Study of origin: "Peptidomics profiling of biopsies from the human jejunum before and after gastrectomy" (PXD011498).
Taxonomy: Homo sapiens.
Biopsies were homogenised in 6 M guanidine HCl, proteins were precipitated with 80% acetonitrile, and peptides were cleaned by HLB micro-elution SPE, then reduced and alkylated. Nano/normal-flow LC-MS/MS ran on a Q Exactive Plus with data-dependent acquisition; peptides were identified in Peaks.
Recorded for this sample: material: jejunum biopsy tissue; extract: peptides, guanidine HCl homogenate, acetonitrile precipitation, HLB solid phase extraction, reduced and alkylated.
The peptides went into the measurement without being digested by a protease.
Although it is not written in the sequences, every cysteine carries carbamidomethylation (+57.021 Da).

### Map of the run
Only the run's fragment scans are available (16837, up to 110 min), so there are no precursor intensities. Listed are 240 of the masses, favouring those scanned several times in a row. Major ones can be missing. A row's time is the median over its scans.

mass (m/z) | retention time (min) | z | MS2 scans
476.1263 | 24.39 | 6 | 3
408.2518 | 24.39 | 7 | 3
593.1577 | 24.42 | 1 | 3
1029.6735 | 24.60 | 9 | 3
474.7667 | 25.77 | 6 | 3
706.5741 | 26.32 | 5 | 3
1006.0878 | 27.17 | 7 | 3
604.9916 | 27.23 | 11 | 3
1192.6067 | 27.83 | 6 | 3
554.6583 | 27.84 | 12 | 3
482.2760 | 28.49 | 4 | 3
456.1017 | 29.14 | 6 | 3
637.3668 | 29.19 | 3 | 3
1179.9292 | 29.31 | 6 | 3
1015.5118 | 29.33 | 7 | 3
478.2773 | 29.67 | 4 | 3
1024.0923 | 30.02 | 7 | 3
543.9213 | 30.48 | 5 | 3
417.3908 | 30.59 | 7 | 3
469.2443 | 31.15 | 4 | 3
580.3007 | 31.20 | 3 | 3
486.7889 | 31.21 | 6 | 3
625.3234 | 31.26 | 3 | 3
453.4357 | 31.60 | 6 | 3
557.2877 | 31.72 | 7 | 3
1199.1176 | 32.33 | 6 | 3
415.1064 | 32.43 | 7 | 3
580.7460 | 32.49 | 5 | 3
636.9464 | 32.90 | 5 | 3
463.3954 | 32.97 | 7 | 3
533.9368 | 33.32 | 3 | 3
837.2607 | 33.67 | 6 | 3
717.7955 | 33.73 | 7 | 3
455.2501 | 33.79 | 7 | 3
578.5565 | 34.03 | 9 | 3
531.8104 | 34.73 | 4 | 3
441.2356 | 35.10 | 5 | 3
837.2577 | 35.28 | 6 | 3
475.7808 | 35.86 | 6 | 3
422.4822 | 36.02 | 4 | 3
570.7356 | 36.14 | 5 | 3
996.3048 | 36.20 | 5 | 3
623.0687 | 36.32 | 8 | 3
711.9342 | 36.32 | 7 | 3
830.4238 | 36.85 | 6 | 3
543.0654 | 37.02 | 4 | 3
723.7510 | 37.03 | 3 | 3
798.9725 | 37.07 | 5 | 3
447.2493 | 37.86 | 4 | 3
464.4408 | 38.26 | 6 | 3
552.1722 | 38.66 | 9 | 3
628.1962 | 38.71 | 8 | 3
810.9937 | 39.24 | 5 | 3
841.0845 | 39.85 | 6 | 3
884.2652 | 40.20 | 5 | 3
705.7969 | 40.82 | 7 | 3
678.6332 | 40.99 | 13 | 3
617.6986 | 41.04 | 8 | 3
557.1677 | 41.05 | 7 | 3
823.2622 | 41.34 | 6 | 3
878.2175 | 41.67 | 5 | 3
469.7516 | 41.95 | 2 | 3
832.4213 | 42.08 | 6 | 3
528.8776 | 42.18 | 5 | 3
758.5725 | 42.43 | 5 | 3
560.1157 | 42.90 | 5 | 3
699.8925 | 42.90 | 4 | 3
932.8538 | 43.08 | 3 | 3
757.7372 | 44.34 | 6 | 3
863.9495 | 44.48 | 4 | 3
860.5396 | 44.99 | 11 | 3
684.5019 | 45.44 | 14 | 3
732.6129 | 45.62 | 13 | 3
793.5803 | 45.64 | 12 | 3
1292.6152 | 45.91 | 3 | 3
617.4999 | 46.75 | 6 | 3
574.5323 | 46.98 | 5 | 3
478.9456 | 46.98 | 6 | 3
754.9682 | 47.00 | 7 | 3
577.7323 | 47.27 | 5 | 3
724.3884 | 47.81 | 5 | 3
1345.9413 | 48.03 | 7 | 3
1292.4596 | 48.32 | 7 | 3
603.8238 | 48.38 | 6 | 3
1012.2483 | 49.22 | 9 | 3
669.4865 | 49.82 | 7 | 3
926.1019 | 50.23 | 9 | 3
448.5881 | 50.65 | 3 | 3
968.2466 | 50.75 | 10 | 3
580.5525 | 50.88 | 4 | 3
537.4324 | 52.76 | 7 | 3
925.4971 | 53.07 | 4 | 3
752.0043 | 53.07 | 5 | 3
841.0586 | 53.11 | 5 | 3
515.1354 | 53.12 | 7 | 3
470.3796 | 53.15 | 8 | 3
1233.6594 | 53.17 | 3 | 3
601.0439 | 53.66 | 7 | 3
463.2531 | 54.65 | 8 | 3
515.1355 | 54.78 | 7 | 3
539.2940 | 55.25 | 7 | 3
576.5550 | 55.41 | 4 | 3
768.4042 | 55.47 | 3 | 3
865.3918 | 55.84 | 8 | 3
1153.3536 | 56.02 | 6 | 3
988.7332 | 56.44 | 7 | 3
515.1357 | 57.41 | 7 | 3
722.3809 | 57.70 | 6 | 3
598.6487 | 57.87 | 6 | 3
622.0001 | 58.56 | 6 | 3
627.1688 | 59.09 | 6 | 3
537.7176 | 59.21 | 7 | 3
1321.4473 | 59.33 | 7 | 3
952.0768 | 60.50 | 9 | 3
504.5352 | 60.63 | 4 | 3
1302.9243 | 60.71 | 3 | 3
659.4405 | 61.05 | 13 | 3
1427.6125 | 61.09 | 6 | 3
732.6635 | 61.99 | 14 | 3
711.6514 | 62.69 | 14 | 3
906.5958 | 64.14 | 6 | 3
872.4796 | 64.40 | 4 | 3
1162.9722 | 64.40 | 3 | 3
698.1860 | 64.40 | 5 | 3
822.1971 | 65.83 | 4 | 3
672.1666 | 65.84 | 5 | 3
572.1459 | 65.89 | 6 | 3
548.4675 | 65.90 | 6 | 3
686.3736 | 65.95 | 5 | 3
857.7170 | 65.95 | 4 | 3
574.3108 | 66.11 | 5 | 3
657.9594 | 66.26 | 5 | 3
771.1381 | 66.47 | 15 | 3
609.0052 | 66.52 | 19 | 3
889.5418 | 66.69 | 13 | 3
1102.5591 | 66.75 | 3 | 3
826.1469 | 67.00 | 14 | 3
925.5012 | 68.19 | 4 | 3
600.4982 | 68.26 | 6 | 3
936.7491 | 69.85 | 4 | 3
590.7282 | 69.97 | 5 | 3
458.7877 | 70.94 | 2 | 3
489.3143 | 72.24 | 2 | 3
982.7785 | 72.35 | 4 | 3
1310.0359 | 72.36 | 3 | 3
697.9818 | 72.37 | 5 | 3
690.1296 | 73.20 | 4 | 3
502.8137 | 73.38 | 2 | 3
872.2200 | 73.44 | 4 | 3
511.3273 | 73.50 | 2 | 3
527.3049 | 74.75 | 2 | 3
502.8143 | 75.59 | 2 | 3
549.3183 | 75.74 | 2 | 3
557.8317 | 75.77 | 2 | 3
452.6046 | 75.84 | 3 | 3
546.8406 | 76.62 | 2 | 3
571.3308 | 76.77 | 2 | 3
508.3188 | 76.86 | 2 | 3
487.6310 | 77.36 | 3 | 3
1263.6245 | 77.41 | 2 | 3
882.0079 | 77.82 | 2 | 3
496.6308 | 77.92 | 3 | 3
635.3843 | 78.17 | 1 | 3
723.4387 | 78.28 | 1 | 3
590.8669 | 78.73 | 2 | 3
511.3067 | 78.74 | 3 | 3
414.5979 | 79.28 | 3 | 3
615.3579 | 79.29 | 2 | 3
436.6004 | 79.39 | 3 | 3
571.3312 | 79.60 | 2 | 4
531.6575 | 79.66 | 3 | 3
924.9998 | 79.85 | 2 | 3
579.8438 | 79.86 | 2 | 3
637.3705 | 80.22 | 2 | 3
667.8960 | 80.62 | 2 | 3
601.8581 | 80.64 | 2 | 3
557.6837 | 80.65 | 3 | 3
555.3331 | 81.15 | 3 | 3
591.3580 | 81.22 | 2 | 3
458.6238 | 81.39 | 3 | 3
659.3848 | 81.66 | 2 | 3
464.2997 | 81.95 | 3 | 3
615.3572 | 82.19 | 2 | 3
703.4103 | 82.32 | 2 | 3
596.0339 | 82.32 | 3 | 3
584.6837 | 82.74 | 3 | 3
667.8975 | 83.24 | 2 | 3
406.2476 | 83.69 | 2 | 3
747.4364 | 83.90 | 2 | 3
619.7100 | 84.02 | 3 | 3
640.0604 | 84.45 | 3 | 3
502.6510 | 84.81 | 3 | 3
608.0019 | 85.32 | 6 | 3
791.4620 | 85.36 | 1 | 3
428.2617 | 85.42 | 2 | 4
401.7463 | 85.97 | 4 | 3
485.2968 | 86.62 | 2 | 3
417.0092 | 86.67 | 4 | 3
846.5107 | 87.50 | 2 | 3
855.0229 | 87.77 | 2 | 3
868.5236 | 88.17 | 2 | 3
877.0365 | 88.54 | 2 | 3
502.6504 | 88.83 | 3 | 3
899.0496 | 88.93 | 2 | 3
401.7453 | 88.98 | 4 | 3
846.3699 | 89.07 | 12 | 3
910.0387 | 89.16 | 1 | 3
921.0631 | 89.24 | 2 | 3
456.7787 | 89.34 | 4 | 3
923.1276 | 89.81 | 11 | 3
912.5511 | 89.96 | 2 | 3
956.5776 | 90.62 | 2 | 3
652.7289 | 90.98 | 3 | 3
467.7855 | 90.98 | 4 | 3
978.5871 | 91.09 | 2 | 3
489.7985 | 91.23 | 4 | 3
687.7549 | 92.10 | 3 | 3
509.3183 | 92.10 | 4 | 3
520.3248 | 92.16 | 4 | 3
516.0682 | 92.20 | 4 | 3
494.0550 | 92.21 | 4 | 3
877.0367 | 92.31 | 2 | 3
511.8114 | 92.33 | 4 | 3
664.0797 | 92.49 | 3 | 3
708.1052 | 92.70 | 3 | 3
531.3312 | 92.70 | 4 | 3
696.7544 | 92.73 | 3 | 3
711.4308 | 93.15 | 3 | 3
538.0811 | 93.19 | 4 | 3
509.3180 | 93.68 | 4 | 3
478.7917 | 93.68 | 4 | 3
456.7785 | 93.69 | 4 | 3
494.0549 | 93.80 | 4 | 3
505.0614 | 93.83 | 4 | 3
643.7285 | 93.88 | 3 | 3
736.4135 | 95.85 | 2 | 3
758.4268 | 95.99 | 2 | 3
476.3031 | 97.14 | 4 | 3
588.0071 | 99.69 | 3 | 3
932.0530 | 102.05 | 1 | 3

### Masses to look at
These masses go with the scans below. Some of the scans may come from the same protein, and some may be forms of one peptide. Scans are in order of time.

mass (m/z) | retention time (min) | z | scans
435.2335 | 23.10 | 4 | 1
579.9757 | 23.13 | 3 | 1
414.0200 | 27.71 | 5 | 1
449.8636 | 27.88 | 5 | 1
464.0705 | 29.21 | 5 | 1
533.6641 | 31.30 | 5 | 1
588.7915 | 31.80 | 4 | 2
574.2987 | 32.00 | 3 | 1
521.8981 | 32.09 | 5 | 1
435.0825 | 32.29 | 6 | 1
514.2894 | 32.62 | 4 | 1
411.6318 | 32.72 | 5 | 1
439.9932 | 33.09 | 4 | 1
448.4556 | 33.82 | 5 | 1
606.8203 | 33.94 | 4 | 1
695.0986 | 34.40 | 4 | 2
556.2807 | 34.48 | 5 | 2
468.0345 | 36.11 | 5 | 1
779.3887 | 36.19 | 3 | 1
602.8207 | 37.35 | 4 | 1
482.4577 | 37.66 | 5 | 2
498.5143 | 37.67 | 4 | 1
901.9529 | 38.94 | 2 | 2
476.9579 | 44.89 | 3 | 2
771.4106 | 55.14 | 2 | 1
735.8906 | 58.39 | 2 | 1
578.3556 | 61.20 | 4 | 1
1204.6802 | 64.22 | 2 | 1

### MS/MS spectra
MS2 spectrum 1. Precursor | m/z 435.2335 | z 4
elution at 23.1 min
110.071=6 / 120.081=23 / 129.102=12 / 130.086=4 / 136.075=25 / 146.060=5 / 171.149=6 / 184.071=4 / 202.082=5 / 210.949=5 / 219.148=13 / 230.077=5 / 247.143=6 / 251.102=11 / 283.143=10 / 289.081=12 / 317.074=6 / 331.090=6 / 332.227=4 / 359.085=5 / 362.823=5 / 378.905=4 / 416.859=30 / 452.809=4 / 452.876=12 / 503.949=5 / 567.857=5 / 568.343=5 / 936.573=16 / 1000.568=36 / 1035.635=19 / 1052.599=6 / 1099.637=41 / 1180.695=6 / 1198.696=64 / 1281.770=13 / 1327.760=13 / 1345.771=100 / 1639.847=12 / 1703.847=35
Peak assignments: 332.227 y(3), 1000.568 y(8), 1099.637 y(9), 1198.696 y(10), 1345.771 y(11), 230.077 b(2), 129.102 y(1)-18, 130.086 y(1)-17, 936.573 y(8)-64, 1035.635 y(9)-64, 1281.770 y(11)-64, 202.082 a(2), 219.148 int FV-28, 247.143 int FV, 110.071 imm. H, 120.081 imm. F, 136.075 imm. Y
Sequence: NDYFVVHM(+15.99)KQKGKK
Confidence in the match: 0.90
Other candidates: none found
Protein: Protein S100-A10 (S100A10, P60903)

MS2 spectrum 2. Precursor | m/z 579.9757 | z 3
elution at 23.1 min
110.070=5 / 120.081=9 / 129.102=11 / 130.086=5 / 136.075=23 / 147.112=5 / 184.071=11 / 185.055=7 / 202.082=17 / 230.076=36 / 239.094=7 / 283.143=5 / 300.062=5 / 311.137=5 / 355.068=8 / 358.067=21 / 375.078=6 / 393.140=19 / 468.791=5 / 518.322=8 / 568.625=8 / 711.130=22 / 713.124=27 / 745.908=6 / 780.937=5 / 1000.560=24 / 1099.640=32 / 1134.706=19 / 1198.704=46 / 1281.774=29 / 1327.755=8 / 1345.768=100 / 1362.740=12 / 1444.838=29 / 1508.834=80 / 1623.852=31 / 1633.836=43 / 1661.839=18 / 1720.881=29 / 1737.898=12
The same neutral mass as scan 1, in a different charge state and at about the same time. Recurring here: scan 1's b(2), y(8), y(9), y(10) and y(11).
Peak assignments: 147.112 y(1), 1000.560 y(8), 1099.640 y(9), 1198.704 y(10), 1345.768 y(11), 1508.834 y(12), 1623.852 y(13), 230.076 b(2), 393.140 b(3), 129.102 y(1)-18, 130.086 y(1)-17, 1134.706 y(10)-64, 1281.774 y(11)-64, 1444.838 y(12)-64, 202.082 a(2), 1737.898 p, 283.143 int YF-28, 311.137 int YF, 110.070 imm. H, 120.081 imm. F, 136.075 imm. Y
Sequence: NDYFVVHM(+15.99)KQKGKK
Confidence in the match: 0.99
Other candidates: none found
Protein: Protein S100-A10 (S100A10, P60903)

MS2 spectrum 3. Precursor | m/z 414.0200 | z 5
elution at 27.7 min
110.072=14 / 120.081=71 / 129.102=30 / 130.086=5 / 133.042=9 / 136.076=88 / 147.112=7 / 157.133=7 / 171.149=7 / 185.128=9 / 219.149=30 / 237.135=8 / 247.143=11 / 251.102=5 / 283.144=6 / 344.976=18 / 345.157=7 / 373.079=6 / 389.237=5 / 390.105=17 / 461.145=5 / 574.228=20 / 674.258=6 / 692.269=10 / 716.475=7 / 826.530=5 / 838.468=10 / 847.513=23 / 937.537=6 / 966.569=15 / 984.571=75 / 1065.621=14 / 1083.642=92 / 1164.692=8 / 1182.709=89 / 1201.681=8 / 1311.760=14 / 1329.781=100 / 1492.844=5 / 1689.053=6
Peak assignments: 147.112 y(1), 716.475 y(6), 847.513 y(7), 984.571 y(8), 1083.642 y(9), 1182.709 y(10), 1329.781 y(11), 1492.844 y(12), 185.128 b(2), 345.157 b(3), 574.228 b(5), 129.102 y(1)-18, 130.086 y(1)-17, 157.133 a(2), 219.149 int FV-28, 237.135 int VH, 247.143 int FV, 390.105 int CND, 461.145 int ACND, 110.072 imm. H, 120.081 imm. F, 133.042 imm. C(cam), 136.076 imm. Y
Sequence: IACNDYFVVHMKQKGKK
Confidence in the match: 0.99
Other candidates: none found
Protein: Protein S100-A10 (S100A10, P60903)

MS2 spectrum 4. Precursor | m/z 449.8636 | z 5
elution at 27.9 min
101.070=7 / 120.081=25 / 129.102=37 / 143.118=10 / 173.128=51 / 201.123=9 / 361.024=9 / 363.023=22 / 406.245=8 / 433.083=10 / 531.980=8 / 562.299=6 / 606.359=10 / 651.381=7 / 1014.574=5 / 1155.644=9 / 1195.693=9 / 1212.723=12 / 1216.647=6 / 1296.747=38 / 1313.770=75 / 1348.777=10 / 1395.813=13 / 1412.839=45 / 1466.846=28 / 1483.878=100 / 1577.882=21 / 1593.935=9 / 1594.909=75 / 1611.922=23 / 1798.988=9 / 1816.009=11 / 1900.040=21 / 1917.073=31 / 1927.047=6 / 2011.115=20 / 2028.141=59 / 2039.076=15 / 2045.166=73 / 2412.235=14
Peak assignments: 1212.723 y(11), 1313.770 y(12), 1412.839 y(13), 1483.878 y(14), 1611.922 y(15), 1816.009 y(17), 1917.073 y(18), 2045.166 y(19), 201.123 b(2), 1195.693 y(11)-17, 1296.747 y(12)-17, 1395.813 y(13)-17, 1466.846 y(14)-17, 1593.935 y(15)-18, 1594.909 y(15)-17, 1798.988 y(17)-17, 1900.040 y(18)-17, 2028.141 y(19)-17, 1014.574 y(19)-17(2+), 173.128 a(2), 101.070 imm. Q, 120.081 imm. F
Sequence: SIKTGFQAVTGKRAQLRAKAN
Confidence in the match: 0.90
Other candidates: none found
Protein: Eukaryotic translation initiation factor 2 subunit 2 (EIF2S2, P20042)

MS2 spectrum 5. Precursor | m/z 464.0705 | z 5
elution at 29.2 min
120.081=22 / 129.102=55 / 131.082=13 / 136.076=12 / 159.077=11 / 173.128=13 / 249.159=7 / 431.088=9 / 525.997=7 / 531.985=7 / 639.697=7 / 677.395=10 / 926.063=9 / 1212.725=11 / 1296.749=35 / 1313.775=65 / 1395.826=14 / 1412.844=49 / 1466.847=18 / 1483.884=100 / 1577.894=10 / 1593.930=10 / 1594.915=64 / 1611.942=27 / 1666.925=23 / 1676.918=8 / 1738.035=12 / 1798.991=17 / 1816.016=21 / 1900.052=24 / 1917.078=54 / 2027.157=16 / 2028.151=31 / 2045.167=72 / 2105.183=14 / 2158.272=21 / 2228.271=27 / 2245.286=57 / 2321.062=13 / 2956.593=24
Compared with scan 4, the neutral mass is about 71.03 Da heavier. Shared peaks include that scan's y(11), y(12), y(13), y(14), y(15), y(17), y(18) and y(19).
Peak assignments: 1212.725 y(11), 1313.775 y(12), 1412.844 y(13), 1483.884 y(14), 1611.942 y(15), 1816.016 y(17), 1917.078 y(18), 639.697 y(18)(3+), 2045.167 y(19), 2158.272 y(20), 2245.286 y(21), 159.077 b(2), 1296.749 y(12)-17, 1395.826 y(13)-17, 1466.847 y(14)-17, 1593.930 y(15)-18, 1594.915 y(15)-17, 1798.991 y(17)-17, 1900.052 y(18)-17, 2027.157 y(19)-18, 2028.151 y(19)-17, 2228.271 y(21)-17, 131.082 a(2), 120.081 imm. F
Sequence: ASIKTGFQAVTGKRAQLRAKAN
Confidence in the match: 0.90
Other candidates: none found
Protein: Eukaryotic translation initiation factor 2 subunit 2 (EIF2S2, P20042)

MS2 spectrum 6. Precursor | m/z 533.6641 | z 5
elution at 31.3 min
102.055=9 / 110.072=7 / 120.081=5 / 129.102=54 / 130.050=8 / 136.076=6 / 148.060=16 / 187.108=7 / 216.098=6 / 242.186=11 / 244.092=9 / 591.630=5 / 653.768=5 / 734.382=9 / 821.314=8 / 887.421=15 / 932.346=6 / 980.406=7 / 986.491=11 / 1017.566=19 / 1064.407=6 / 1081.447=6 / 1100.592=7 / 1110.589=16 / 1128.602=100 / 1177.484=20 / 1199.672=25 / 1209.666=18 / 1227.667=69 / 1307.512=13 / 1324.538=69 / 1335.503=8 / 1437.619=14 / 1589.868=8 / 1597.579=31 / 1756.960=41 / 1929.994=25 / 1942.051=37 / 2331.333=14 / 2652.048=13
Peak assignments: 148.060 y(1), 980.406 y(8), 1081.447 y(9), 1324.538 y(11), 1437.619 y(12), 242.186 b(2), 1128.602 b(10), 1227.667 b(11), 130.050 y(1)-18, 1307.512 y(11)-17, 653.768 y(11)-18(2+), 1110.589 b(10)-18, 1209.666 b(11)-18, 1199.672 a(11), 216.098 int SQ, 244.092 int NE, 102.055 imm. E, 110.072 imm. H
Sequence: IKTVETRDGQVINETSQHHDDLE
Confidence in the match: 0.90
Other candidates: none found
Protein: Vimentin (VIM, P08670)

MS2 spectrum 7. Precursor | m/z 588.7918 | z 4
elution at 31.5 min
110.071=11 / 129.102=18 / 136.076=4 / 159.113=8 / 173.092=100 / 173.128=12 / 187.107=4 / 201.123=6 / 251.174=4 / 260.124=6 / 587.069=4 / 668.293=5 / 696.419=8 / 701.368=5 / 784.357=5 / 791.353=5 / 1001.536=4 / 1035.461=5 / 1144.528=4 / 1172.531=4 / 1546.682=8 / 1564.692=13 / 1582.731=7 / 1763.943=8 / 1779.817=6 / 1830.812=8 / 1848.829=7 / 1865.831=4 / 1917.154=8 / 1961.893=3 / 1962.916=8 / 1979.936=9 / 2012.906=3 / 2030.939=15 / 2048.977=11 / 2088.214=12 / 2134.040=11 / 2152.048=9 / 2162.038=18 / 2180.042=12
Peak assignments: 173.092 y(2), 260.124 y(3), 187.107 b(2), 784.357 b(7), 1035.461 b(9), 1172.531 b(10), 668.293 b(11)(2+), 1564.692 b(13), 1779.817 b(15), 1979.936 b(17), 2180.042 b(19), 1546.682 b(13)-18, 1962.916 b(17)-17, 2162.038 b(19)-18, 159.113 a(2), 1144.528 a(10), 2152.048 a(19), 173.128 int SL-28, 201.123 int SL, 110.071 imm. H, 136.076 imm. Y
Sequence: SVM(+15.99)HEALHNHYTQKSLSLSPG
Confidence in the match: 0.98
Other candidates: none found
Protein: Immunoglobulin gamma-1 heavy chain (P0DOX5)

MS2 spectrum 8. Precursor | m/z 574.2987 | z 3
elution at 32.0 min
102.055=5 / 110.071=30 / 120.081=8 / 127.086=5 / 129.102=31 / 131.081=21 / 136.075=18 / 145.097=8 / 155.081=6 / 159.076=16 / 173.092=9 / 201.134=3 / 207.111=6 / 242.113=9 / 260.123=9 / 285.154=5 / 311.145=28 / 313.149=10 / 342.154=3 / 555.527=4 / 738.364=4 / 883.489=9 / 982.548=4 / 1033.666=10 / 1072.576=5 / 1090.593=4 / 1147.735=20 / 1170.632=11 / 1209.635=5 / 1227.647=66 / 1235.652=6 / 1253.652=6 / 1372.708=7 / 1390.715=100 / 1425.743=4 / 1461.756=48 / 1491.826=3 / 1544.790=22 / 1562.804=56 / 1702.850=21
Peak assignments: 342.154 y(2), 883.489 y(7), 982.548 y(8), 1170.632 y(10), 1227.647 y(11), 1390.715 y(12), 1461.756 y(13), 1562.804 y(14), 159.076 b(2), 260.123 b(3), 1372.708 y(12)-18, 1544.790 y(14)-18, 242.113 b(3)-18, 313.149 b(4)-18, 131.081 a(2), 145.097 int AT-28, 155.081 int AT-18, 173.092 int AT, 110.071 imm. H, 136.075 imm. Y
Sequence: SATAYGSTVSKRVAWH
Confidence in the match: 0.99
Other candidates: none found
Protein: Apolipoprotein B-100 (APOB, P04114)

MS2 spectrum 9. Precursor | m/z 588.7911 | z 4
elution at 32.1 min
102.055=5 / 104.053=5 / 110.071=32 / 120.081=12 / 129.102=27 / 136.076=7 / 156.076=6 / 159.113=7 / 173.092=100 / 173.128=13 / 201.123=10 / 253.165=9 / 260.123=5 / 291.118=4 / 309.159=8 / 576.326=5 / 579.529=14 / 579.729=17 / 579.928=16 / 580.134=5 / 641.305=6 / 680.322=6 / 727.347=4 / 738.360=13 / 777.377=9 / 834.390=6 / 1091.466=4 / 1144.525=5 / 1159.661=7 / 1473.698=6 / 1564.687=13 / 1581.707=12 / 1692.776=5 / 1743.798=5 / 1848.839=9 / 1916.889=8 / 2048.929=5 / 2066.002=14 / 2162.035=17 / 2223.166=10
The same precursor as scan 7. Recurring here: scan 7's b(13), y(2) and y(3).
Peak assignments: 173.092 y(2), 260.123 y(3), 1564.687 b(13), 1692.776 b(14), 727.347 b(19)(3+), 2162.035 b(19)-18, 159.113 a(2), 173.128 int SL-28, 201.123 int SL, 102.055 imm. E, 104.053 imm. M, 110.071 imm. H, 136.076 imm. Y
Sequence: SVM(+15.99)HEALHNHYTQKSLSLSPG
Confidence in the match: 0.55
Other candidates: another sequence or form (prob. 0.45)
Protein: Immunoglobulin gamma-1 heavy chain (P0DOX5), if the peptide is right

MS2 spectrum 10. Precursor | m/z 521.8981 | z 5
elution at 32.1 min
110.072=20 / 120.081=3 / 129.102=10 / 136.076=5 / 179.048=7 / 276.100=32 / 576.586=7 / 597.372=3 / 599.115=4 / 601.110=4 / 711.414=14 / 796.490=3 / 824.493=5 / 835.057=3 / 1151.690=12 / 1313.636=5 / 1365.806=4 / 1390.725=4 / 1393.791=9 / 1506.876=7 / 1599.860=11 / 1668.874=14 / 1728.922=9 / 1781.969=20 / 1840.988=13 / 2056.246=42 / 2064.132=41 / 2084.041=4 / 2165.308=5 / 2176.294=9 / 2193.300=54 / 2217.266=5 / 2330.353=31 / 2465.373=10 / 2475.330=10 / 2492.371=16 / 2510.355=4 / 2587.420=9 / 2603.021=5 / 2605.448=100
Peak assignments: 179.048 y(1), 276.100 y(2), 1668.874 y(14), 1781.969 y(15), 2492.371 y(21), 597.372 b(5), 711.414 b(6), 824.493 b(7), 2056.246 b(18), 2193.300 b(19), 2330.353 b(20), 2475.330 y(21)-17, 2176.294 b(19)-17, 2165.308 a(19), 2605.448 p, 110.072 imm. H
Sequence: ILRVDNIIKAAPRKRVPDHHPC
Confidence in the match: 0.90
Other candidates: none found
Protein: T-complex protein 1 subunit beta (CCT2, P78371)

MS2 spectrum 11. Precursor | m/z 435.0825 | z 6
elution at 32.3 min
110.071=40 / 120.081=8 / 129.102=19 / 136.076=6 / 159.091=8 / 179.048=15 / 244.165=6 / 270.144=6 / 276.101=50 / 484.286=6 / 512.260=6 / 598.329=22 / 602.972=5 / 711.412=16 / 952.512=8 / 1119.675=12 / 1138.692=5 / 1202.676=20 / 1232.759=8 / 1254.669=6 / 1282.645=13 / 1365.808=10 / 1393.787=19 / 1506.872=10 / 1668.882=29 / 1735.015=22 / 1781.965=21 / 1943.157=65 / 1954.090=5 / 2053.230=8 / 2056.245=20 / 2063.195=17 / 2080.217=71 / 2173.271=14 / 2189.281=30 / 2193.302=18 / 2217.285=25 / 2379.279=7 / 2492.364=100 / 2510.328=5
Same neutral mass as scan 10, in a different charge state and at about the same time. The peaks in common include scan 10's b(6), b(18), b(19), y(1), y(2), y(14), y(15) and y(21).
Peak assignments: 179.048 y(1), 276.101 y(2), 1668.882 y(14), 1781.965 y(15), 2379.279 y(20), 2492.364 y(21), 711.412 b(6), 2056.245 b(18), 2193.302 b(19), 1119.675 b(10)-17, 484.286 int LRVD, 110.071 imm. H
Sequence: ILRVDNIIKAAPRKRVPDHHPC
Confidence in the match: 0.90
Other candidates: none found
Protein: T-complex protein 1 subunit beta (CCT2, P78371)

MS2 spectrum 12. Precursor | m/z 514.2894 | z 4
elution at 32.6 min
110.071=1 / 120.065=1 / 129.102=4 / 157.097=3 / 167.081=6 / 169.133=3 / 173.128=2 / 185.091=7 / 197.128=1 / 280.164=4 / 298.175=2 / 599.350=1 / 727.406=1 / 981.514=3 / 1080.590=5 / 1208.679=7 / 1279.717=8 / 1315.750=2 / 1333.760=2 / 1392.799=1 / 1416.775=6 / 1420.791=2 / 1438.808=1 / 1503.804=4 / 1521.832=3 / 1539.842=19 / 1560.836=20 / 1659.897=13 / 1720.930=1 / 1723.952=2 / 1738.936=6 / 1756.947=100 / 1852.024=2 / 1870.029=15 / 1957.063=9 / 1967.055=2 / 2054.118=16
Peak assignments: 981.514 y(9), 1080.590 y(10), 1208.679 y(11), 1279.717 y(12), 1416.775 y(13), 1503.804 y(14), 1560.836 y(15), 1659.897 y(16), 1756.947 y(17), 1870.029 y(18), 1957.063 y(19), 185.091 b(2), 298.175 b(3), 1738.936 y(17)-18, 1852.024 y(18)-18, 167.081 b(2)-18, 280.164 b(3)-18, 157.097 a(2), 2054.118 p, 169.133 int PV-28, 197.128 int PV, 110.071 imm. H
Sequence: PSLPVGSHAKVSSPQPRGPR
Confidence in the match: 0.99
Other candidates: none found
Protein: Gastric inhibitory polypeptide (GIP, P09681)

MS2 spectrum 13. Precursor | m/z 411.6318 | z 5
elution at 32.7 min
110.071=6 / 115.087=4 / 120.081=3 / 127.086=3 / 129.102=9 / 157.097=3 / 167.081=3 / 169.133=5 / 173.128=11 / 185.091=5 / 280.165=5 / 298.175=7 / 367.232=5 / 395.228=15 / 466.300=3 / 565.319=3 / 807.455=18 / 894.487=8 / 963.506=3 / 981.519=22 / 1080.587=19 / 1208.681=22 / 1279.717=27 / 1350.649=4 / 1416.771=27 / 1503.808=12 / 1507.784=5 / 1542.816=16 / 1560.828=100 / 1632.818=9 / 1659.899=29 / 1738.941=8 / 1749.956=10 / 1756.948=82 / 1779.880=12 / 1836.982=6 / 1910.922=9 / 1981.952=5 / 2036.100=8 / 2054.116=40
Same neutral mass as scan 12, in a different charge state and at about the same time. Recurring here: scan 12's y(10), y(11), y(12), y(13), y(14), y(15), y(16) and y(17).
Peak assignments: 807.455 y(7), 894.487 y(8), 981.519 y(9), 1080.587 y(10), 1208.681 y(11), 1279.717 y(12), 1416.771 y(13), 1503.808 y(14), 1560.828 y(15), 1659.899 y(16), 1756.948 y(17), 185.091 b(2), 298.175 b(3), 395.228 b(4), 565.319 y(5)-17, 963.506 y(9)-18, 1542.816 y(15)-18, 1738.941 y(17)-18, 167.081 b(2)-18, 280.165 b(3)-18, 157.097 a(2), 367.232 a(4), 2054.116 p, 110.071 imm. H
Sequence: PSLPVGSHAKVSSPQPRGPR
Confidence in the match: 0.99
Other candidates: none found
Protein: Gastric inhibitory polypeptide (GIP, P09681)

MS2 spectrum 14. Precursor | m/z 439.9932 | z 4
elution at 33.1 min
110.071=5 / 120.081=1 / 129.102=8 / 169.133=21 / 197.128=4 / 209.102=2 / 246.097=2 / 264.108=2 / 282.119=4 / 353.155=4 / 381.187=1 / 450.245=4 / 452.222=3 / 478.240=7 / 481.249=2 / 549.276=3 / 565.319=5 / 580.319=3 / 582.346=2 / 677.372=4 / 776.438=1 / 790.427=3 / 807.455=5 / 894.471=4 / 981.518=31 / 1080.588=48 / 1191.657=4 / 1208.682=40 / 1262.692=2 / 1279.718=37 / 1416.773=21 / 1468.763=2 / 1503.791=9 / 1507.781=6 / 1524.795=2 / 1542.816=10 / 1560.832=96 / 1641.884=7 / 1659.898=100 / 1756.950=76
Against scan 13, the neutral mass is about 297.18 Da lighter. Shared peaks include scan 13's y(7), y(9), y(10), y(11), y(12), y(13), y(15) and y(16).
Peak assignments: 582.346 y(5), 807.455 y(7), 981.518 y(9), 1080.588 y(10), 1208.682 y(11), 1279.718 y(12), 1416.773 y(13), 1560.832 y(15), 1659.898 y(16), 197.128 b(2), 478.240 b(5), 549.276 b(6), 677.372 b(7), 776.438 b(8), 565.319 y(5)-17, 790.427 y(7)-17, 1191.657 y(11)-17, 1262.692 y(12)-17, 1542.816 y(15)-18, 1641.884 y(16)-18, 1468.763 b(15)-17, 169.133 a(2), 450.245 a(5), 1756.950 p, 209.102 int HA, 264.108 int GSH-18, 282.119 int GSH, 353.155 int GSHA, 381.187 int VGSH, 110.071 imm. H
Sequence: PVGSHAKVSSPQPRGPR
Confidence in the match: 0.99
Other candidates: none found
Protein: Gastric inhibitory polypeptide (GIP, P09681)

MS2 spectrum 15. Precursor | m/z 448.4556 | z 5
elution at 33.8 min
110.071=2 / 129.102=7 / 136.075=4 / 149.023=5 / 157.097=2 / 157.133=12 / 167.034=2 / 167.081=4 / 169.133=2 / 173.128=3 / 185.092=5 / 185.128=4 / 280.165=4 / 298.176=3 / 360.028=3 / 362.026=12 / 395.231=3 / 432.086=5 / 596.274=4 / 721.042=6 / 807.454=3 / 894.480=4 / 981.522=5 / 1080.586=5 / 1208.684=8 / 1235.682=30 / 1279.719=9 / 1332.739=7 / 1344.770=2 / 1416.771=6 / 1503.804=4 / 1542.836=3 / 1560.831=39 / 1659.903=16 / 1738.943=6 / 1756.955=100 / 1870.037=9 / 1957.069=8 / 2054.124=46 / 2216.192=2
Against scan 12, the neutral mass is about 184.11 Da heavier. The peaks in common include scan 12's y(12), y(13), y(14), y(15), y(16), y(17), y(18) and y(19).
Peak assignments: 807.454 y(7), 894.480 y(8), 981.522 y(9), 1080.586 y(10), 1208.684 y(11), 1279.719 y(12), 1416.771 y(13), 1503.804 y(14), 1560.831 y(15), 1659.903 y(16), 1756.955 y(17), 1870.037 y(18), 1957.069 y(19), 2054.124 y(20), 185.128 b(2), 1344.770 b(14), 1738.943 y(17)-18, 157.133 a(2), 129.102 int VG-28, 157.097 int VG, 167.081 int PS-18, 185.092 int PS, 280.165 int LPS-18, 298.176 int LPS, 395.231 int PSLP, 110.071 imm. H
Sequence: ALPSLPVGSHAKVSSPQPRGPR
Confidence in the match: 0.99
Other candidates: none found
Protein: Gastric inhibitory polypeptide (GIP, P09681)

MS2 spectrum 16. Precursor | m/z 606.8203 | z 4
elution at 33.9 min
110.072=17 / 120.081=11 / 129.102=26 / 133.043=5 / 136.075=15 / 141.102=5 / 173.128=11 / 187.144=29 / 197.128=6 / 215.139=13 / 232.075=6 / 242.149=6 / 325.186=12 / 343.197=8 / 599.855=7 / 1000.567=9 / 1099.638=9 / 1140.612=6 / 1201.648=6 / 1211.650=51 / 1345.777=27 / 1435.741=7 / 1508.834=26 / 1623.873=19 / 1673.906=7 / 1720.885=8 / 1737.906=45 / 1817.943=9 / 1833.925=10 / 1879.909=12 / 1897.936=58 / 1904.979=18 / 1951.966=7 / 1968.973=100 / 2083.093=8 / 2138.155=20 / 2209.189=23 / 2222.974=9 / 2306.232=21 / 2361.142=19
Compared with scan 2, the neutral mass is about 686.35 Da heavier. Recurring here: scan 2's y(8), y(9), y(11), y(12) and y(13).
Peak assignments: 1000.567 y(8), 1099.638 y(9), 599.855 y(10)(2+), 1345.777 y(11), 1508.834 y(12), 1623.873 y(13), 1737.906 y(14), 1897.936 y(15), 1968.973 y(16), 242.149 b(3), 343.197 b(4), 129.102 y(1)-18, 1673.906 y(14)-64, 1720.885 y(14)-17, 1879.909 y(15)-18, 1904.979 y(16)-64, 325.186 b(4)-18, 187.144 int LT-28, 197.128 int LT-18, 215.139 int LT, 232.075 int AC, 110.072 imm. H, 120.081 imm. F, 133.043 imm. C(cam), 136.075 imm. Y
Sequence: AGLTIACNDYFVVHM(+15.99)KQKGKK
Confidence in the match: 0.98
Other candidates: none found
Protein: Protein S100-A10 (S100A10, P60903)

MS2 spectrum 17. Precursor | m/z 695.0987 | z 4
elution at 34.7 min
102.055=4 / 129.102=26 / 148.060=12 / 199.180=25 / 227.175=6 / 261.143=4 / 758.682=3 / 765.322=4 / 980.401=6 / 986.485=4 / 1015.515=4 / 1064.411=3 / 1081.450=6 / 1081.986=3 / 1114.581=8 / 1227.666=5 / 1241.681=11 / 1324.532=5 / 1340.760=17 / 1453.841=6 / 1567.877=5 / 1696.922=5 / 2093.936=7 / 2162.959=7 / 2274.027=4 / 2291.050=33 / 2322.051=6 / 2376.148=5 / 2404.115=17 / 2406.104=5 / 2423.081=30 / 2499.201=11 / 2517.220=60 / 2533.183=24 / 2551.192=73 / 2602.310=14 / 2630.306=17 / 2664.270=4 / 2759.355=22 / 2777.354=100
Against scan 6, this peptide measures about 113.08 Da heavier. Shared peaks include that scan's y(1), y(8), y(9) and y(11). Shifted by that mass: scan 6's b(10) to 1241.681 (b(11) here), b(11) to 1340.760 (b(12) here).
Peak assignments: 148.060 y(1), 261.143 y(2), 980.401 y(8), 1081.450 y(9), 1324.532 y(11), 2093.936 y(18), 2322.051 y(20), 2423.081 y(21), 2551.192 y(22), 2664.270 y(23), 227.175 b(2), 1241.681 b(11), 1340.760 b(12), 1453.841 b(13), 1567.877 b(14), 1696.922 b(15), 2517.220 b(22), 2630.306 b(23), 2533.183 y(22)-18, 2499.201 b(22)-18, 199.180 a(2), 2602.310 a(23), 2777.354 p, 102.055 imm. E
Sequence: LIKTVETRDGQVINETSQHHDDLE
Confidence in the match: 0.99
Other candidates: none found
Protein: Vimentin (VIM, P08670)

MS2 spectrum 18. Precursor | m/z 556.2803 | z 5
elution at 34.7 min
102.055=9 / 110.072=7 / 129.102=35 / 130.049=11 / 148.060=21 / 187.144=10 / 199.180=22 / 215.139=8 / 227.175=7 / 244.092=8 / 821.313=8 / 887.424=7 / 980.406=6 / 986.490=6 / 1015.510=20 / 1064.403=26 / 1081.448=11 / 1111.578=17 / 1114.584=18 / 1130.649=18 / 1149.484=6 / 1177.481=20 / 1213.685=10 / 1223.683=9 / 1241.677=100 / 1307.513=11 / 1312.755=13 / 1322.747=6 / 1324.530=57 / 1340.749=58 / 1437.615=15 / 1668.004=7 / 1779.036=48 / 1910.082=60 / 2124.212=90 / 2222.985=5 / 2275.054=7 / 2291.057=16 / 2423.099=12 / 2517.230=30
Same neutral mass as scan 17, in a different charge state and at about the same time. The peaks in common include scan 17's b(11), b(12), b(22), y(1), y(8), y(9), y(11) and y(21).
Peak assignments: 148.060 y(1), 980.406 y(8), 1081.448 y(9), 1324.530 y(11), 1437.615 y(12), 2222.985 y(19), 2423.099 y(21), 227.175 b(2), 1241.677 b(11), 1340.749 b(12), 2517.230 b(22), 130.049 y(1)-18, 1307.513 y(11)-17, 1223.683 b(11)-18, 1322.747 b(12)-18, 199.180 a(2), 1213.685 a(11), 1312.755 a(12), 244.092 int NE, 102.055 imm. E, 110.072 imm. H
Sequence: LIKTVETRDGQVINETSQHHDDLE
Confidence in the match: 0.90
Other candidates: none found
Protein: Vimentin (VIM, P08670)

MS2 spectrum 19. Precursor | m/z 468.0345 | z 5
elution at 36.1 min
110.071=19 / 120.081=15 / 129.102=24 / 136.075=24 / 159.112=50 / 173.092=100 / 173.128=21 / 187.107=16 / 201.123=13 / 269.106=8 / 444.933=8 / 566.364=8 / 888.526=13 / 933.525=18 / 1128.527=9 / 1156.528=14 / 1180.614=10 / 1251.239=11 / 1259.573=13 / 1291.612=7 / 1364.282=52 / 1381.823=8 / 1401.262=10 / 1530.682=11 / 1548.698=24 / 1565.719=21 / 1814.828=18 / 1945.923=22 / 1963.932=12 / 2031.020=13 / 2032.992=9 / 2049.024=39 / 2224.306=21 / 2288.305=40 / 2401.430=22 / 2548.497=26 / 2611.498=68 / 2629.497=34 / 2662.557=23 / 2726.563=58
Compared with scan 7, this peptide measures about 16.00 Da lighter. Recurring here: scan 7's b(2) and y(2). Shifted by that mass: that scan's b(10) to 1156.528, b(13) to 1548.698, b(17) to 1963.932.
Peak assignments: 173.092 y(2), 1180.614 y(11), 187.107 b(2), 1156.528 b(10), 1548.698 b(13), 1963.932 b(17), 1530.682 b(13)-18, 1945.923 b(17)-18, 159.112 a(2), 1128.527 a(10), 110.071 imm. H, 136.075 imm. Y
Sequence: SVMHEALHNHYTQKSLSLSPG
Confidence in the match: 0.90
Other candidates: none found
Protein: Immunoglobulin gamma-1 heavy chain (P0DOX5)

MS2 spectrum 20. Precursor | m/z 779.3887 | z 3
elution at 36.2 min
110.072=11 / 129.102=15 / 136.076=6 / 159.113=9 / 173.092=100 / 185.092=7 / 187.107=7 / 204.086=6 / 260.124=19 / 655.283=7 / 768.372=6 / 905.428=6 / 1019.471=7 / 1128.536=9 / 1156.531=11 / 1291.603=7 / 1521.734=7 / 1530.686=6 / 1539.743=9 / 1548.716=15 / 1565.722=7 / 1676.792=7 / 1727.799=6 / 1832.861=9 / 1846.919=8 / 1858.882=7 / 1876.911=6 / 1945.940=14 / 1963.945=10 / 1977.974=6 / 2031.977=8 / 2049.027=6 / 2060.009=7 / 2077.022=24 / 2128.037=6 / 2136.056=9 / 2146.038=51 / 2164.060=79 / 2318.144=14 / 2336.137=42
Same neutral mass as scan 19, in a different charge state and at about the same time. Shared peaks include scan 19's b(2), b(10), b(17) and y(2).
Peak assignments: 173.092 y(2), 260.124 y(3), 187.107 b(2), 655.283 b(6), 768.372 b(7), 905.428 b(8), 1019.471 b(9), 1156.531 b(10), 1676.792 b(14), 1876.911 b(16), 1963.945 b(17), 2077.022 b(18), 2164.060 b(19), 1530.686 b(13)-18, 1945.940 b(17)-18, 2060.009 b(18)-17, 2146.038 b(19)-18, 159.113 a(2), 1128.536 a(10), 2049.027 a(18), 2136.056 a(19), 2336.137 p, 185.092 int SP, 110.072 imm. H, 136.076 imm. Y
Sequence: SVMHEALHNHYTQKSLSLSPG
Confidence in the match: 0.99
Other candidates: none found
Protein: Immunoglobulin gamma-1 heavy chain (P0DOX5)

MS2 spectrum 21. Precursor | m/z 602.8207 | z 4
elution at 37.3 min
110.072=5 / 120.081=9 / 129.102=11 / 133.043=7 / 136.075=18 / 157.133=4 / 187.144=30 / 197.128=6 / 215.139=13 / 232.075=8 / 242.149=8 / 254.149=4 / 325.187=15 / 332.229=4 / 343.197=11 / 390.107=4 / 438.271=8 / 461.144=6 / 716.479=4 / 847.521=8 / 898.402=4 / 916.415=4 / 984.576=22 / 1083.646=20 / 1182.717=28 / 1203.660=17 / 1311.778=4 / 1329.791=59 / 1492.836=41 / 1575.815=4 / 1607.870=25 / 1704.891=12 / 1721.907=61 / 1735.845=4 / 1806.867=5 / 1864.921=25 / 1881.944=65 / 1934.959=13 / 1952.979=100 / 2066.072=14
Compared with scan 16, the neutral mass is about 16.00 Da lighter. Shared peaks include scan 16's b(3) and b(4). Moved by the same mass: scan 16's y(8) to 984.576, y(9) to 1083.646, y(11) to 1329.791, y(12) to 1492.836, y(13) to 1607.870.
Peak assignments: 332.229 y(3), 716.479 y(6), 847.521 y(7), 984.576 y(8), 1083.646 y(9), 1182.717 y(10), 1329.791 y(11), 1492.836 y(12), 1607.870 y(13), 1721.907 y(14), 1881.944 y(15), 1952.979 y(16), 2066.072 y(17), 242.149 b(3), 343.197 b(4), 916.415 b(9), 129.102 y(1)-18, 1704.891 y(14)-17, 1864.921 y(15)-17, 1934.959 y(16)-18, 325.187 b(4)-18, 438.271 b(5)-18, 898.402 b(9)-18, 187.144 int LT-28, 197.128 int LT-18, 215.139 int LT, 232.075 int AC, 390.107 int CND, 461.144 int ACND, 110.072 imm. H, 120.081 imm. F, 133.043 imm. C(cam), 136.075 imm. Y
Sequence: AGLTIACNDYFVVHMKQKGKK
Confidence in the match: 0.99
Other candidates: none found
Protein: Protein S100-A10 (S100A10, P60903)

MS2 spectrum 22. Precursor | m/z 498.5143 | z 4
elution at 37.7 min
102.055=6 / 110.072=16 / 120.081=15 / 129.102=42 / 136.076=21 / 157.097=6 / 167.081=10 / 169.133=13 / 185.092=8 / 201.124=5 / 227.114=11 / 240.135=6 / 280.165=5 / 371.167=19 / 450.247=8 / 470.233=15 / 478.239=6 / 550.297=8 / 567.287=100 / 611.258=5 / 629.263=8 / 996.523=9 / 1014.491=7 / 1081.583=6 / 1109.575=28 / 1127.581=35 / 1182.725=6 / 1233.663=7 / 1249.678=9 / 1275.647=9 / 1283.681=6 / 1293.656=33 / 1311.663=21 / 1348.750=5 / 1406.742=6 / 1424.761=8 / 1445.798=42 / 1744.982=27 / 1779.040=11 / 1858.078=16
Peak assignments: 227.114 y(2), 371.167 y(4), 470.233 y(5), 567.287 y(6), 1014.491 b(9), 1127.581 b(10), 1311.663 b(12), 1424.761 b(13), 240.135 b(2)-18, 1109.575 b(10)-18, 1293.656 b(12)-18, 1406.742 b(13)-18, 102.055 a(1), 129.102 int VG-28, 157.097 int VG, 167.081 int PS-18, 185.092 int PS, 201.124 int SL, 478.239 int PVGSH, 110.072 imm. H, 120.081 imm. F
Sequence: EKKEGHFSALPSLPVGSHA
Confidence in the match: 0.90
Other candidates: none found
Protein: Gastric inhibitory polypeptide (GIP, P09681)

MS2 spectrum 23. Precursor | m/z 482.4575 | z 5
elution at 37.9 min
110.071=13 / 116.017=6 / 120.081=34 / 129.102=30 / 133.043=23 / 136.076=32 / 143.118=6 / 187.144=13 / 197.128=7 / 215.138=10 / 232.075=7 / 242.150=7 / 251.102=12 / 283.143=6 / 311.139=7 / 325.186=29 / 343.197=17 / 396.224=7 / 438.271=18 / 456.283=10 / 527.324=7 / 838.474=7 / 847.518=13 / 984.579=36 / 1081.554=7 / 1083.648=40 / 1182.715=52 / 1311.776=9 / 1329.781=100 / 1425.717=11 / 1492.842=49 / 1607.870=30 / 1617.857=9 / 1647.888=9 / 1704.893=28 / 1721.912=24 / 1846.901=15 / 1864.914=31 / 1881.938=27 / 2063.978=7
The same neutral mass as scan 21, at another charge. Shared peaks include that scan's y(8), y(9), y(10), y(11), y(12), y(13), y(14) and y(15).
Peak assignments: 847.518 y(7), 984.579 y(8), 1083.648 y(9), 1182.715 y(10), 1329.781 y(11), 1492.842 y(12), 1607.870 y(13), 1721.912 y(14), 1881.938 y(15), 242.150 b(3), 343.197 b(4), 456.283 b(5), 527.324 b(6), 129.102 y(1)-18, 1704.893 y(14)-17, 1864.914 y(15)-17, 325.186 b(4)-18, 438.271 b(5)-18, 187.144 int LT-28, 197.128 int LT-18, 215.138 int LT, 232.075 int AC, 283.143 int YF-28, 311.139 int YF, 110.071 imm. H, 120.081 imm. F, 133.043 imm. C(cam), 136.076 imm. Y
Sequence: AGLTIACNDYFVVHMKQKGKK
Confidence in the match: 0.99
Other candidates: none found
Protein: Protein S100-A10 (S100A10, P60903)

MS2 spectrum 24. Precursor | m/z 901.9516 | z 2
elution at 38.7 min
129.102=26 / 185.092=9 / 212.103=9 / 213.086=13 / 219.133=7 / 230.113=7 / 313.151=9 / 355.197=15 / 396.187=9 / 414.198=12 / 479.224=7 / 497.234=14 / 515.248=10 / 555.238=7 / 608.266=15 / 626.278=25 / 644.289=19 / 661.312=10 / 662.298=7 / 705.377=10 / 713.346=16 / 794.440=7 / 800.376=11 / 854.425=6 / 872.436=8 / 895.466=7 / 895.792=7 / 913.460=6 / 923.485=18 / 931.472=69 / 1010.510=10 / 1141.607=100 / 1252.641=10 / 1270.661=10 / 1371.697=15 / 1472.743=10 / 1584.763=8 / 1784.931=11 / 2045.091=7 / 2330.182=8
Peak assignments: 219.133 y(2), 705.377 y(6), 931.472 y(8), 1141.607 y(10), 1270.661 y(11), 1371.697 y(12), 1472.743 y(13), 230.113 b(3), 662.298 b(7), 872.436 b(9), 1584.763 b(15), 913.460 y(8)-18, 1252.641 y(11)-18, 212.103 b(3)-18, 313.151 b(4)-18, 414.198 b(5)-18, 515.248 b(6)-18, 644.289 b(7)-18, 854.425 b(9)-18, 355.197 int PEK, 713.346 int PEKTQE
Sequence: ASATTTEPLPEKTQESL
Confidence in the match: 0.99
Other candidates: none found
Protein: Tumor protein D52 (TPD52, P55327)

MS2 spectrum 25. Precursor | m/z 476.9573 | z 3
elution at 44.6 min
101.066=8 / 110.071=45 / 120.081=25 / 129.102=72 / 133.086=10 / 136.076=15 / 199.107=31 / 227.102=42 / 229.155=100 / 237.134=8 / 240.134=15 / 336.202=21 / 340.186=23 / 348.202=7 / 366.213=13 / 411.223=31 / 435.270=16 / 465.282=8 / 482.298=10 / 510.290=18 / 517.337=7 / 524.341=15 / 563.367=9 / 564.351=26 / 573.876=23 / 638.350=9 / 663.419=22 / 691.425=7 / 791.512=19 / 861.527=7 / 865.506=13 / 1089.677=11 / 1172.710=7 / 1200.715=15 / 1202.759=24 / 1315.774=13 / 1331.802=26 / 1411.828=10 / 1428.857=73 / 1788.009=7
Peak assignments: 229.155 y(2), 366.213 y(3), 465.282 y(4), 564.351 y(5), 663.419 y(6), 791.512 y(7), 1089.677 y(10), 1202.759 y(11), 1331.802 y(12), 227.102 b(2), 340.186 b(3), 411.223 b(4), 510.290 b(5), 638.350 b(6), 865.506 b(8), 1200.715 b(11), 348.202 y(3)-18, 199.107 a(2), 482.298 a(5), 1172.710 a(11), 1428.857 p, 237.134 int VH, 336.202 int VVH, 435.270 int VVVH, 110.071 imm. H
Sequence: PELAVQKVVVHPL
Confidence in the match: 0.99
Other candidates: none found
Protein: 26S proteasome non-ATPase regulatory subunit 7 (PSMD7, P51665)

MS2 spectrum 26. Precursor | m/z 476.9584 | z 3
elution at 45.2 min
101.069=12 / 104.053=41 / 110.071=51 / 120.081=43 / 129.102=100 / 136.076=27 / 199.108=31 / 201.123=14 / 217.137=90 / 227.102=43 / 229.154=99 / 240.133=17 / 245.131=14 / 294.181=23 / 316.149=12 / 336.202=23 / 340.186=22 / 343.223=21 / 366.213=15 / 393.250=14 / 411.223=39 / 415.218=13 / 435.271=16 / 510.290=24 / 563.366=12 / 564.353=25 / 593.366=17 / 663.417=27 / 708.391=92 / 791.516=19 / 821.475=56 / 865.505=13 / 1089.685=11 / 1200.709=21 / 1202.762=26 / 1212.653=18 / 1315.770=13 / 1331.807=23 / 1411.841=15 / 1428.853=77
Same precursor as scan 25. The peaks in common include scan 25's y(2), y(3), y(5), y(6), y(7), y(10), y(11) and y(12).
Peak assignments: 229.154 y(2), 366.213 y(3), 564.353 y(5), 663.417 y(6), 791.516 y(7), 1089.685 y(10), 1202.762 y(11), 1331.807 y(12), 227.102 b(2), 340.186 b(3), 411.223 b(4), 510.290 b(5), 865.505 b(8), 1200.709 b(11), 593.366 y(11)-17(2+), 199.108 a(2), 1428.853 p, 336.202 int VVH, 435.271 int VVVH, 110.071 imm. H
Sequence: PELAVQKVVVHPL
Confidence in the match: 0.99
Other candidates: none found
Protein: 26S proteasome non-ATPase regulatory subunit 7 (PSMD7, P51665)

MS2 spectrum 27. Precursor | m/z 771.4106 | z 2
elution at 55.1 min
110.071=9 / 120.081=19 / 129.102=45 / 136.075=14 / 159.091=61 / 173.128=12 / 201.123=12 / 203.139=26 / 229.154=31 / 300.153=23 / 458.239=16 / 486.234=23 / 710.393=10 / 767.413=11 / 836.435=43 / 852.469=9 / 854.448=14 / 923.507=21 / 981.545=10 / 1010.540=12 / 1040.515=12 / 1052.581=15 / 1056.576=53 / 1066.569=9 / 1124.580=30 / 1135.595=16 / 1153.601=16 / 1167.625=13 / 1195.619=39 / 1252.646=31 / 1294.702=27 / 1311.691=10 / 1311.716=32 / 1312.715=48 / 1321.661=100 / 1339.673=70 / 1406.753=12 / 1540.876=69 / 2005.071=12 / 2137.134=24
Peak assignments: 203.139 y(2), 1056.576 y(11), 300.153 b(3), 486.234 b(4), 852.469 b(7), 923.507 b(8), 1010.540 b(9), 1124.580 b(10), 1195.619 b(11), 1252.646 b(12), 1339.673 b(13), 1321.661 b(13)-18, 458.239 a(4), 1167.625 a(11), 173.128 int SI-28, 201.123 int SI, 159.091 imm. W
Sequence: ADLWPRIASNAGSIA
Confidence in the match: 0.99
Other candidates: none found
Protein: Large ribosomal subunit protein uL14 (RPL23, P62829)

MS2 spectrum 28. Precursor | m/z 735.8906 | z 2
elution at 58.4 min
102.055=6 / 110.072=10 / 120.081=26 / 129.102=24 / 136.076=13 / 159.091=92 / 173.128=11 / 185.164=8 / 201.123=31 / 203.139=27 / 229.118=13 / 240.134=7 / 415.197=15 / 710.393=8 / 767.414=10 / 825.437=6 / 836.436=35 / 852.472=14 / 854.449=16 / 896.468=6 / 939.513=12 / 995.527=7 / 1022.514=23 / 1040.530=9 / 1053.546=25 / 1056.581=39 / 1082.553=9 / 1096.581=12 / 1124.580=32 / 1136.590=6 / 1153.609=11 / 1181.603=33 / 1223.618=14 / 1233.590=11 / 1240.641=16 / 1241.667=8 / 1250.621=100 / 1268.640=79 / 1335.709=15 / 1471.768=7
Relative to scan 27, this peptide measures about 71.04 Da lighter. The peaks in common include scan 27's y(2) and y(11). Shifted by that mass: scan 27's b(3) to 229.118 (b(2) here), b(4) to 415.197 (b(3) here), b(8) to 852.472 (b(7) here), b(10) to 1053.546 (b(9) here), b(11) to 1124.580 (b(10) here).
Peak assignments: 203.139 y(2), 1056.581 y(11), 229.118 b(2), 415.197 b(3), 852.472 b(7), 1053.546 b(9), 1124.580 b(10), 1181.603 b(11), 1268.640 b(12), 1250.621 b(12)-18, 201.123 a(2), 1096.581 a(10), 1153.609 a(11), 1240.641 a(12), 159.091 imm. W
Sequence: DLWPRIASNAGSIA
Confidence in the match: 0.99
Other candidates: none found
Protein: Large ribosomal subunit protein uL14 (RPL23, P62829)

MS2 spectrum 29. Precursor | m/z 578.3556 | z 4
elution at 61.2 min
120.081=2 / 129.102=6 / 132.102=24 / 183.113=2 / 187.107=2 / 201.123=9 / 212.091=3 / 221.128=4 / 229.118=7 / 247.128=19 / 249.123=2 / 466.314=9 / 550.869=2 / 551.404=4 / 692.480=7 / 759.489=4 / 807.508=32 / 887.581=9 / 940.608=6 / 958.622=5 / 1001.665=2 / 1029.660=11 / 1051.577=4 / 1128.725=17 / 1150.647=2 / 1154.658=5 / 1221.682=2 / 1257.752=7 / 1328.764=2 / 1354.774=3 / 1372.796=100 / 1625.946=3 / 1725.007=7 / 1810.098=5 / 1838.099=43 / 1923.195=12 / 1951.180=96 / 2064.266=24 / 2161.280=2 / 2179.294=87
Peak assignments: 132.102 y(1), 247.128 y(2), 249.123 b(2), 759.489 b(6), 887.581 b(7), 958.622 b(8), 1029.660 b(9), 1128.725 b(10), 1372.796 b(12), 1625.946 b(14), 1725.007 b(15), 1838.099 b(16), 1951.180 b(17), 2064.266 b(18), 2179.294 b(19), 229.118 y(2)-18, 940.608 b(8)-18, 1354.774 b(12)-18, 2161.280 b(19)-18, 221.128 a(2), 1001.665 a(9), 1810.098 a(16), 1923.195 a(17), 466.314 int PRVL, 692.480 int PRVLLL, 120.081 imm. F
Sequence: TFLRKIKAAVEDPRVLLLDL
Confidence in the match: 0.99
Other candidates: none found
Protein: Dihydrolipoyllysine-residue succinyltransferase component of 2-oxoglutarate dehydrogenase complex, mitochondrial (DLST, P36957)

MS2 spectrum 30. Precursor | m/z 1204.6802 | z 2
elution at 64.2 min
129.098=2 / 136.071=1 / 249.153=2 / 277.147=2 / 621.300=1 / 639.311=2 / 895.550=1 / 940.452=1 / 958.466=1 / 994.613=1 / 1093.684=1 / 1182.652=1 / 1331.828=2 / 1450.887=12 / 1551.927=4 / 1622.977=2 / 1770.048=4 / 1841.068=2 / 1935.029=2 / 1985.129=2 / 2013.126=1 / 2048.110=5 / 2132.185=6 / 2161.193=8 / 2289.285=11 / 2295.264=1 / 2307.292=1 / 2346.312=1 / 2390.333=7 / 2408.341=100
Peak assignments: 895.550 y(7), 994.613 y(8), 1093.684 y(9), 1450.887 y(12), 1551.927 y(13), 1622.977 y(14), 1770.048 y(15), 1841.068 y(16), 1985.129 y(18), 2132.185 y(19), 2295.264 y(20), 639.311 b(6), 958.466 b(9), 1935.029 b(17), 2048.110 b(18), 2161.193 b(19), 2289.285 b(20), 621.300 b(6)-18, 940.452 b(9)-18, 2408.341 p
Sequence: LYFGSAFATPFLVVRHQLLKT
Confidence in the match: 0.99
Other candidates: none found
Protein: Cytochrome c oxidase subunit 7C, mitochondrial (COX7C, P15954)

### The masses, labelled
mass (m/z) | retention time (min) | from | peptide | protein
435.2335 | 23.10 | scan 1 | NDYFVVHM(+15.99)KQKGKK | S100A10
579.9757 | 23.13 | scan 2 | NDYFVVHM(+15.99)KQKGKK | S100A10
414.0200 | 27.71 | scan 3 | IACNDYFVVHMKQKGKK | S100A10
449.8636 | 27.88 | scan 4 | SIKTGFQAVTGKRAQLRAKAN | EIF2S2
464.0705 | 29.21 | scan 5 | ASIKTGFQAVTGKRAQLRAKAN | EIF2S2
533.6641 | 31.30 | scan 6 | IKTVETRDGQVINETSQHHDDLE | VIM
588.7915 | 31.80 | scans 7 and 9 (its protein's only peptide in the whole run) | SVM(+15.99)HEALHNHYTQKSLSLSPG | Immunoglobulin gamma-1 heavy chain (P0DOX5) (rests on one peptide)
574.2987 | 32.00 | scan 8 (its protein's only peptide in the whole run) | SATAYGSTVSKRVAWH | APOB (rests on one peptide)
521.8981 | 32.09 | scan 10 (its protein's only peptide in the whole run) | ILRVDNIIKAAPRKRVPDHHPC | CCT2 (rests on one peptide)
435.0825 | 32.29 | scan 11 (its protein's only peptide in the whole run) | ILRVDNIIKAAPRKRVPDHHPC | CCT2 (rests on one peptide)
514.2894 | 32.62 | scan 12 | PSLPVGSHAKVSSPQPRGPR | GIP
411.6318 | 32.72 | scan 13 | PSLPVGSHAKVSSPQPRGPR | GIP
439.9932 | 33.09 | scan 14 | PVGSHAKVSSPQPRGPR | GIP
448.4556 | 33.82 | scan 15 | ALPSLPVGSHAKVSSPQPRGPR | GIP
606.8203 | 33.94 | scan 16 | AGLTIACNDYFVVHM(+15.99)KQKGKK | S100A10
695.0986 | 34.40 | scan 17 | LIKTVETRDGQVINETSQHHDDLE | VIM
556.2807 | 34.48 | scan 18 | LIKTVETRDGQVINETSQHHDDLE | VIM
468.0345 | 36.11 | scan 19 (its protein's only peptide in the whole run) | SVMHEALHNHYTQKSLSLSPG | Immunoglobulin gamma-1 heavy chain (P0DOX5) (rests on one peptide)
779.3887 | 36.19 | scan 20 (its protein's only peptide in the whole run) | SVMHEALHNHYTQKSLSLSPG | Immunoglobulin gamma-1 heavy chain (P0DOX5) (rests on one peptide)
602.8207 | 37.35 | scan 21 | AGLTIACNDYFVVHMKQKGKK | S100A10
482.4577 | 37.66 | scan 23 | AGLTIACNDYFVVHMKQKGKK | S100A10
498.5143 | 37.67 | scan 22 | EKKEGHFSALPSLPVGSHA | GIP
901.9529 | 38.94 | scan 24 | ASATTTEPLPEKTQESL | TPD52
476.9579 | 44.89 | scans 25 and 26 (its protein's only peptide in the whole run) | PELAVQKVVVHPL | PSMD7 (rests on one peptide)
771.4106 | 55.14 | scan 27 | ADLWPRIASNAGSIA | RPL23
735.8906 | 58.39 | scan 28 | DLWPRIASNAGSIA | RPL23
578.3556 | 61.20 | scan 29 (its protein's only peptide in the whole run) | TFLRKIKAAVEDPRVLLLDL | DLST (rests on one peptide)
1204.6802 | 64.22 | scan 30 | LYFGSAFATPFLVVRHQLLKT | COX7C

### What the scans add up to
- Scans 1, 2, 3, 16, 21 and 23: 3 peptides of Protein S100-A10 (S100A10, P60903). These scans cover residues 77-97 of its 97 residues.
- Scans 4 and 5: 2 peptides of Eukaryotic translation initiation factor 2 subunit 2 (EIF2S2, P20042). These scans cover residues 312-333 of its 333 residues.
- Scans 6, 17 and 18: 2 peptides of Vimentin (VIM, P08670). These scans cover residues 443-466 of its 466 residues.
- Scans 12, 13, 14, 15 and 22: 4 peptides of Gastric inhibitory polypeptide (GIP, P09681). These scans cover residues 22-51 of its 153 residues.
- Scans 27 and 28: 2 peptides of Large ribosomal subunit protein uL14 (RPL23, P62829). These scans cover residues 126-140 of its 140 residues.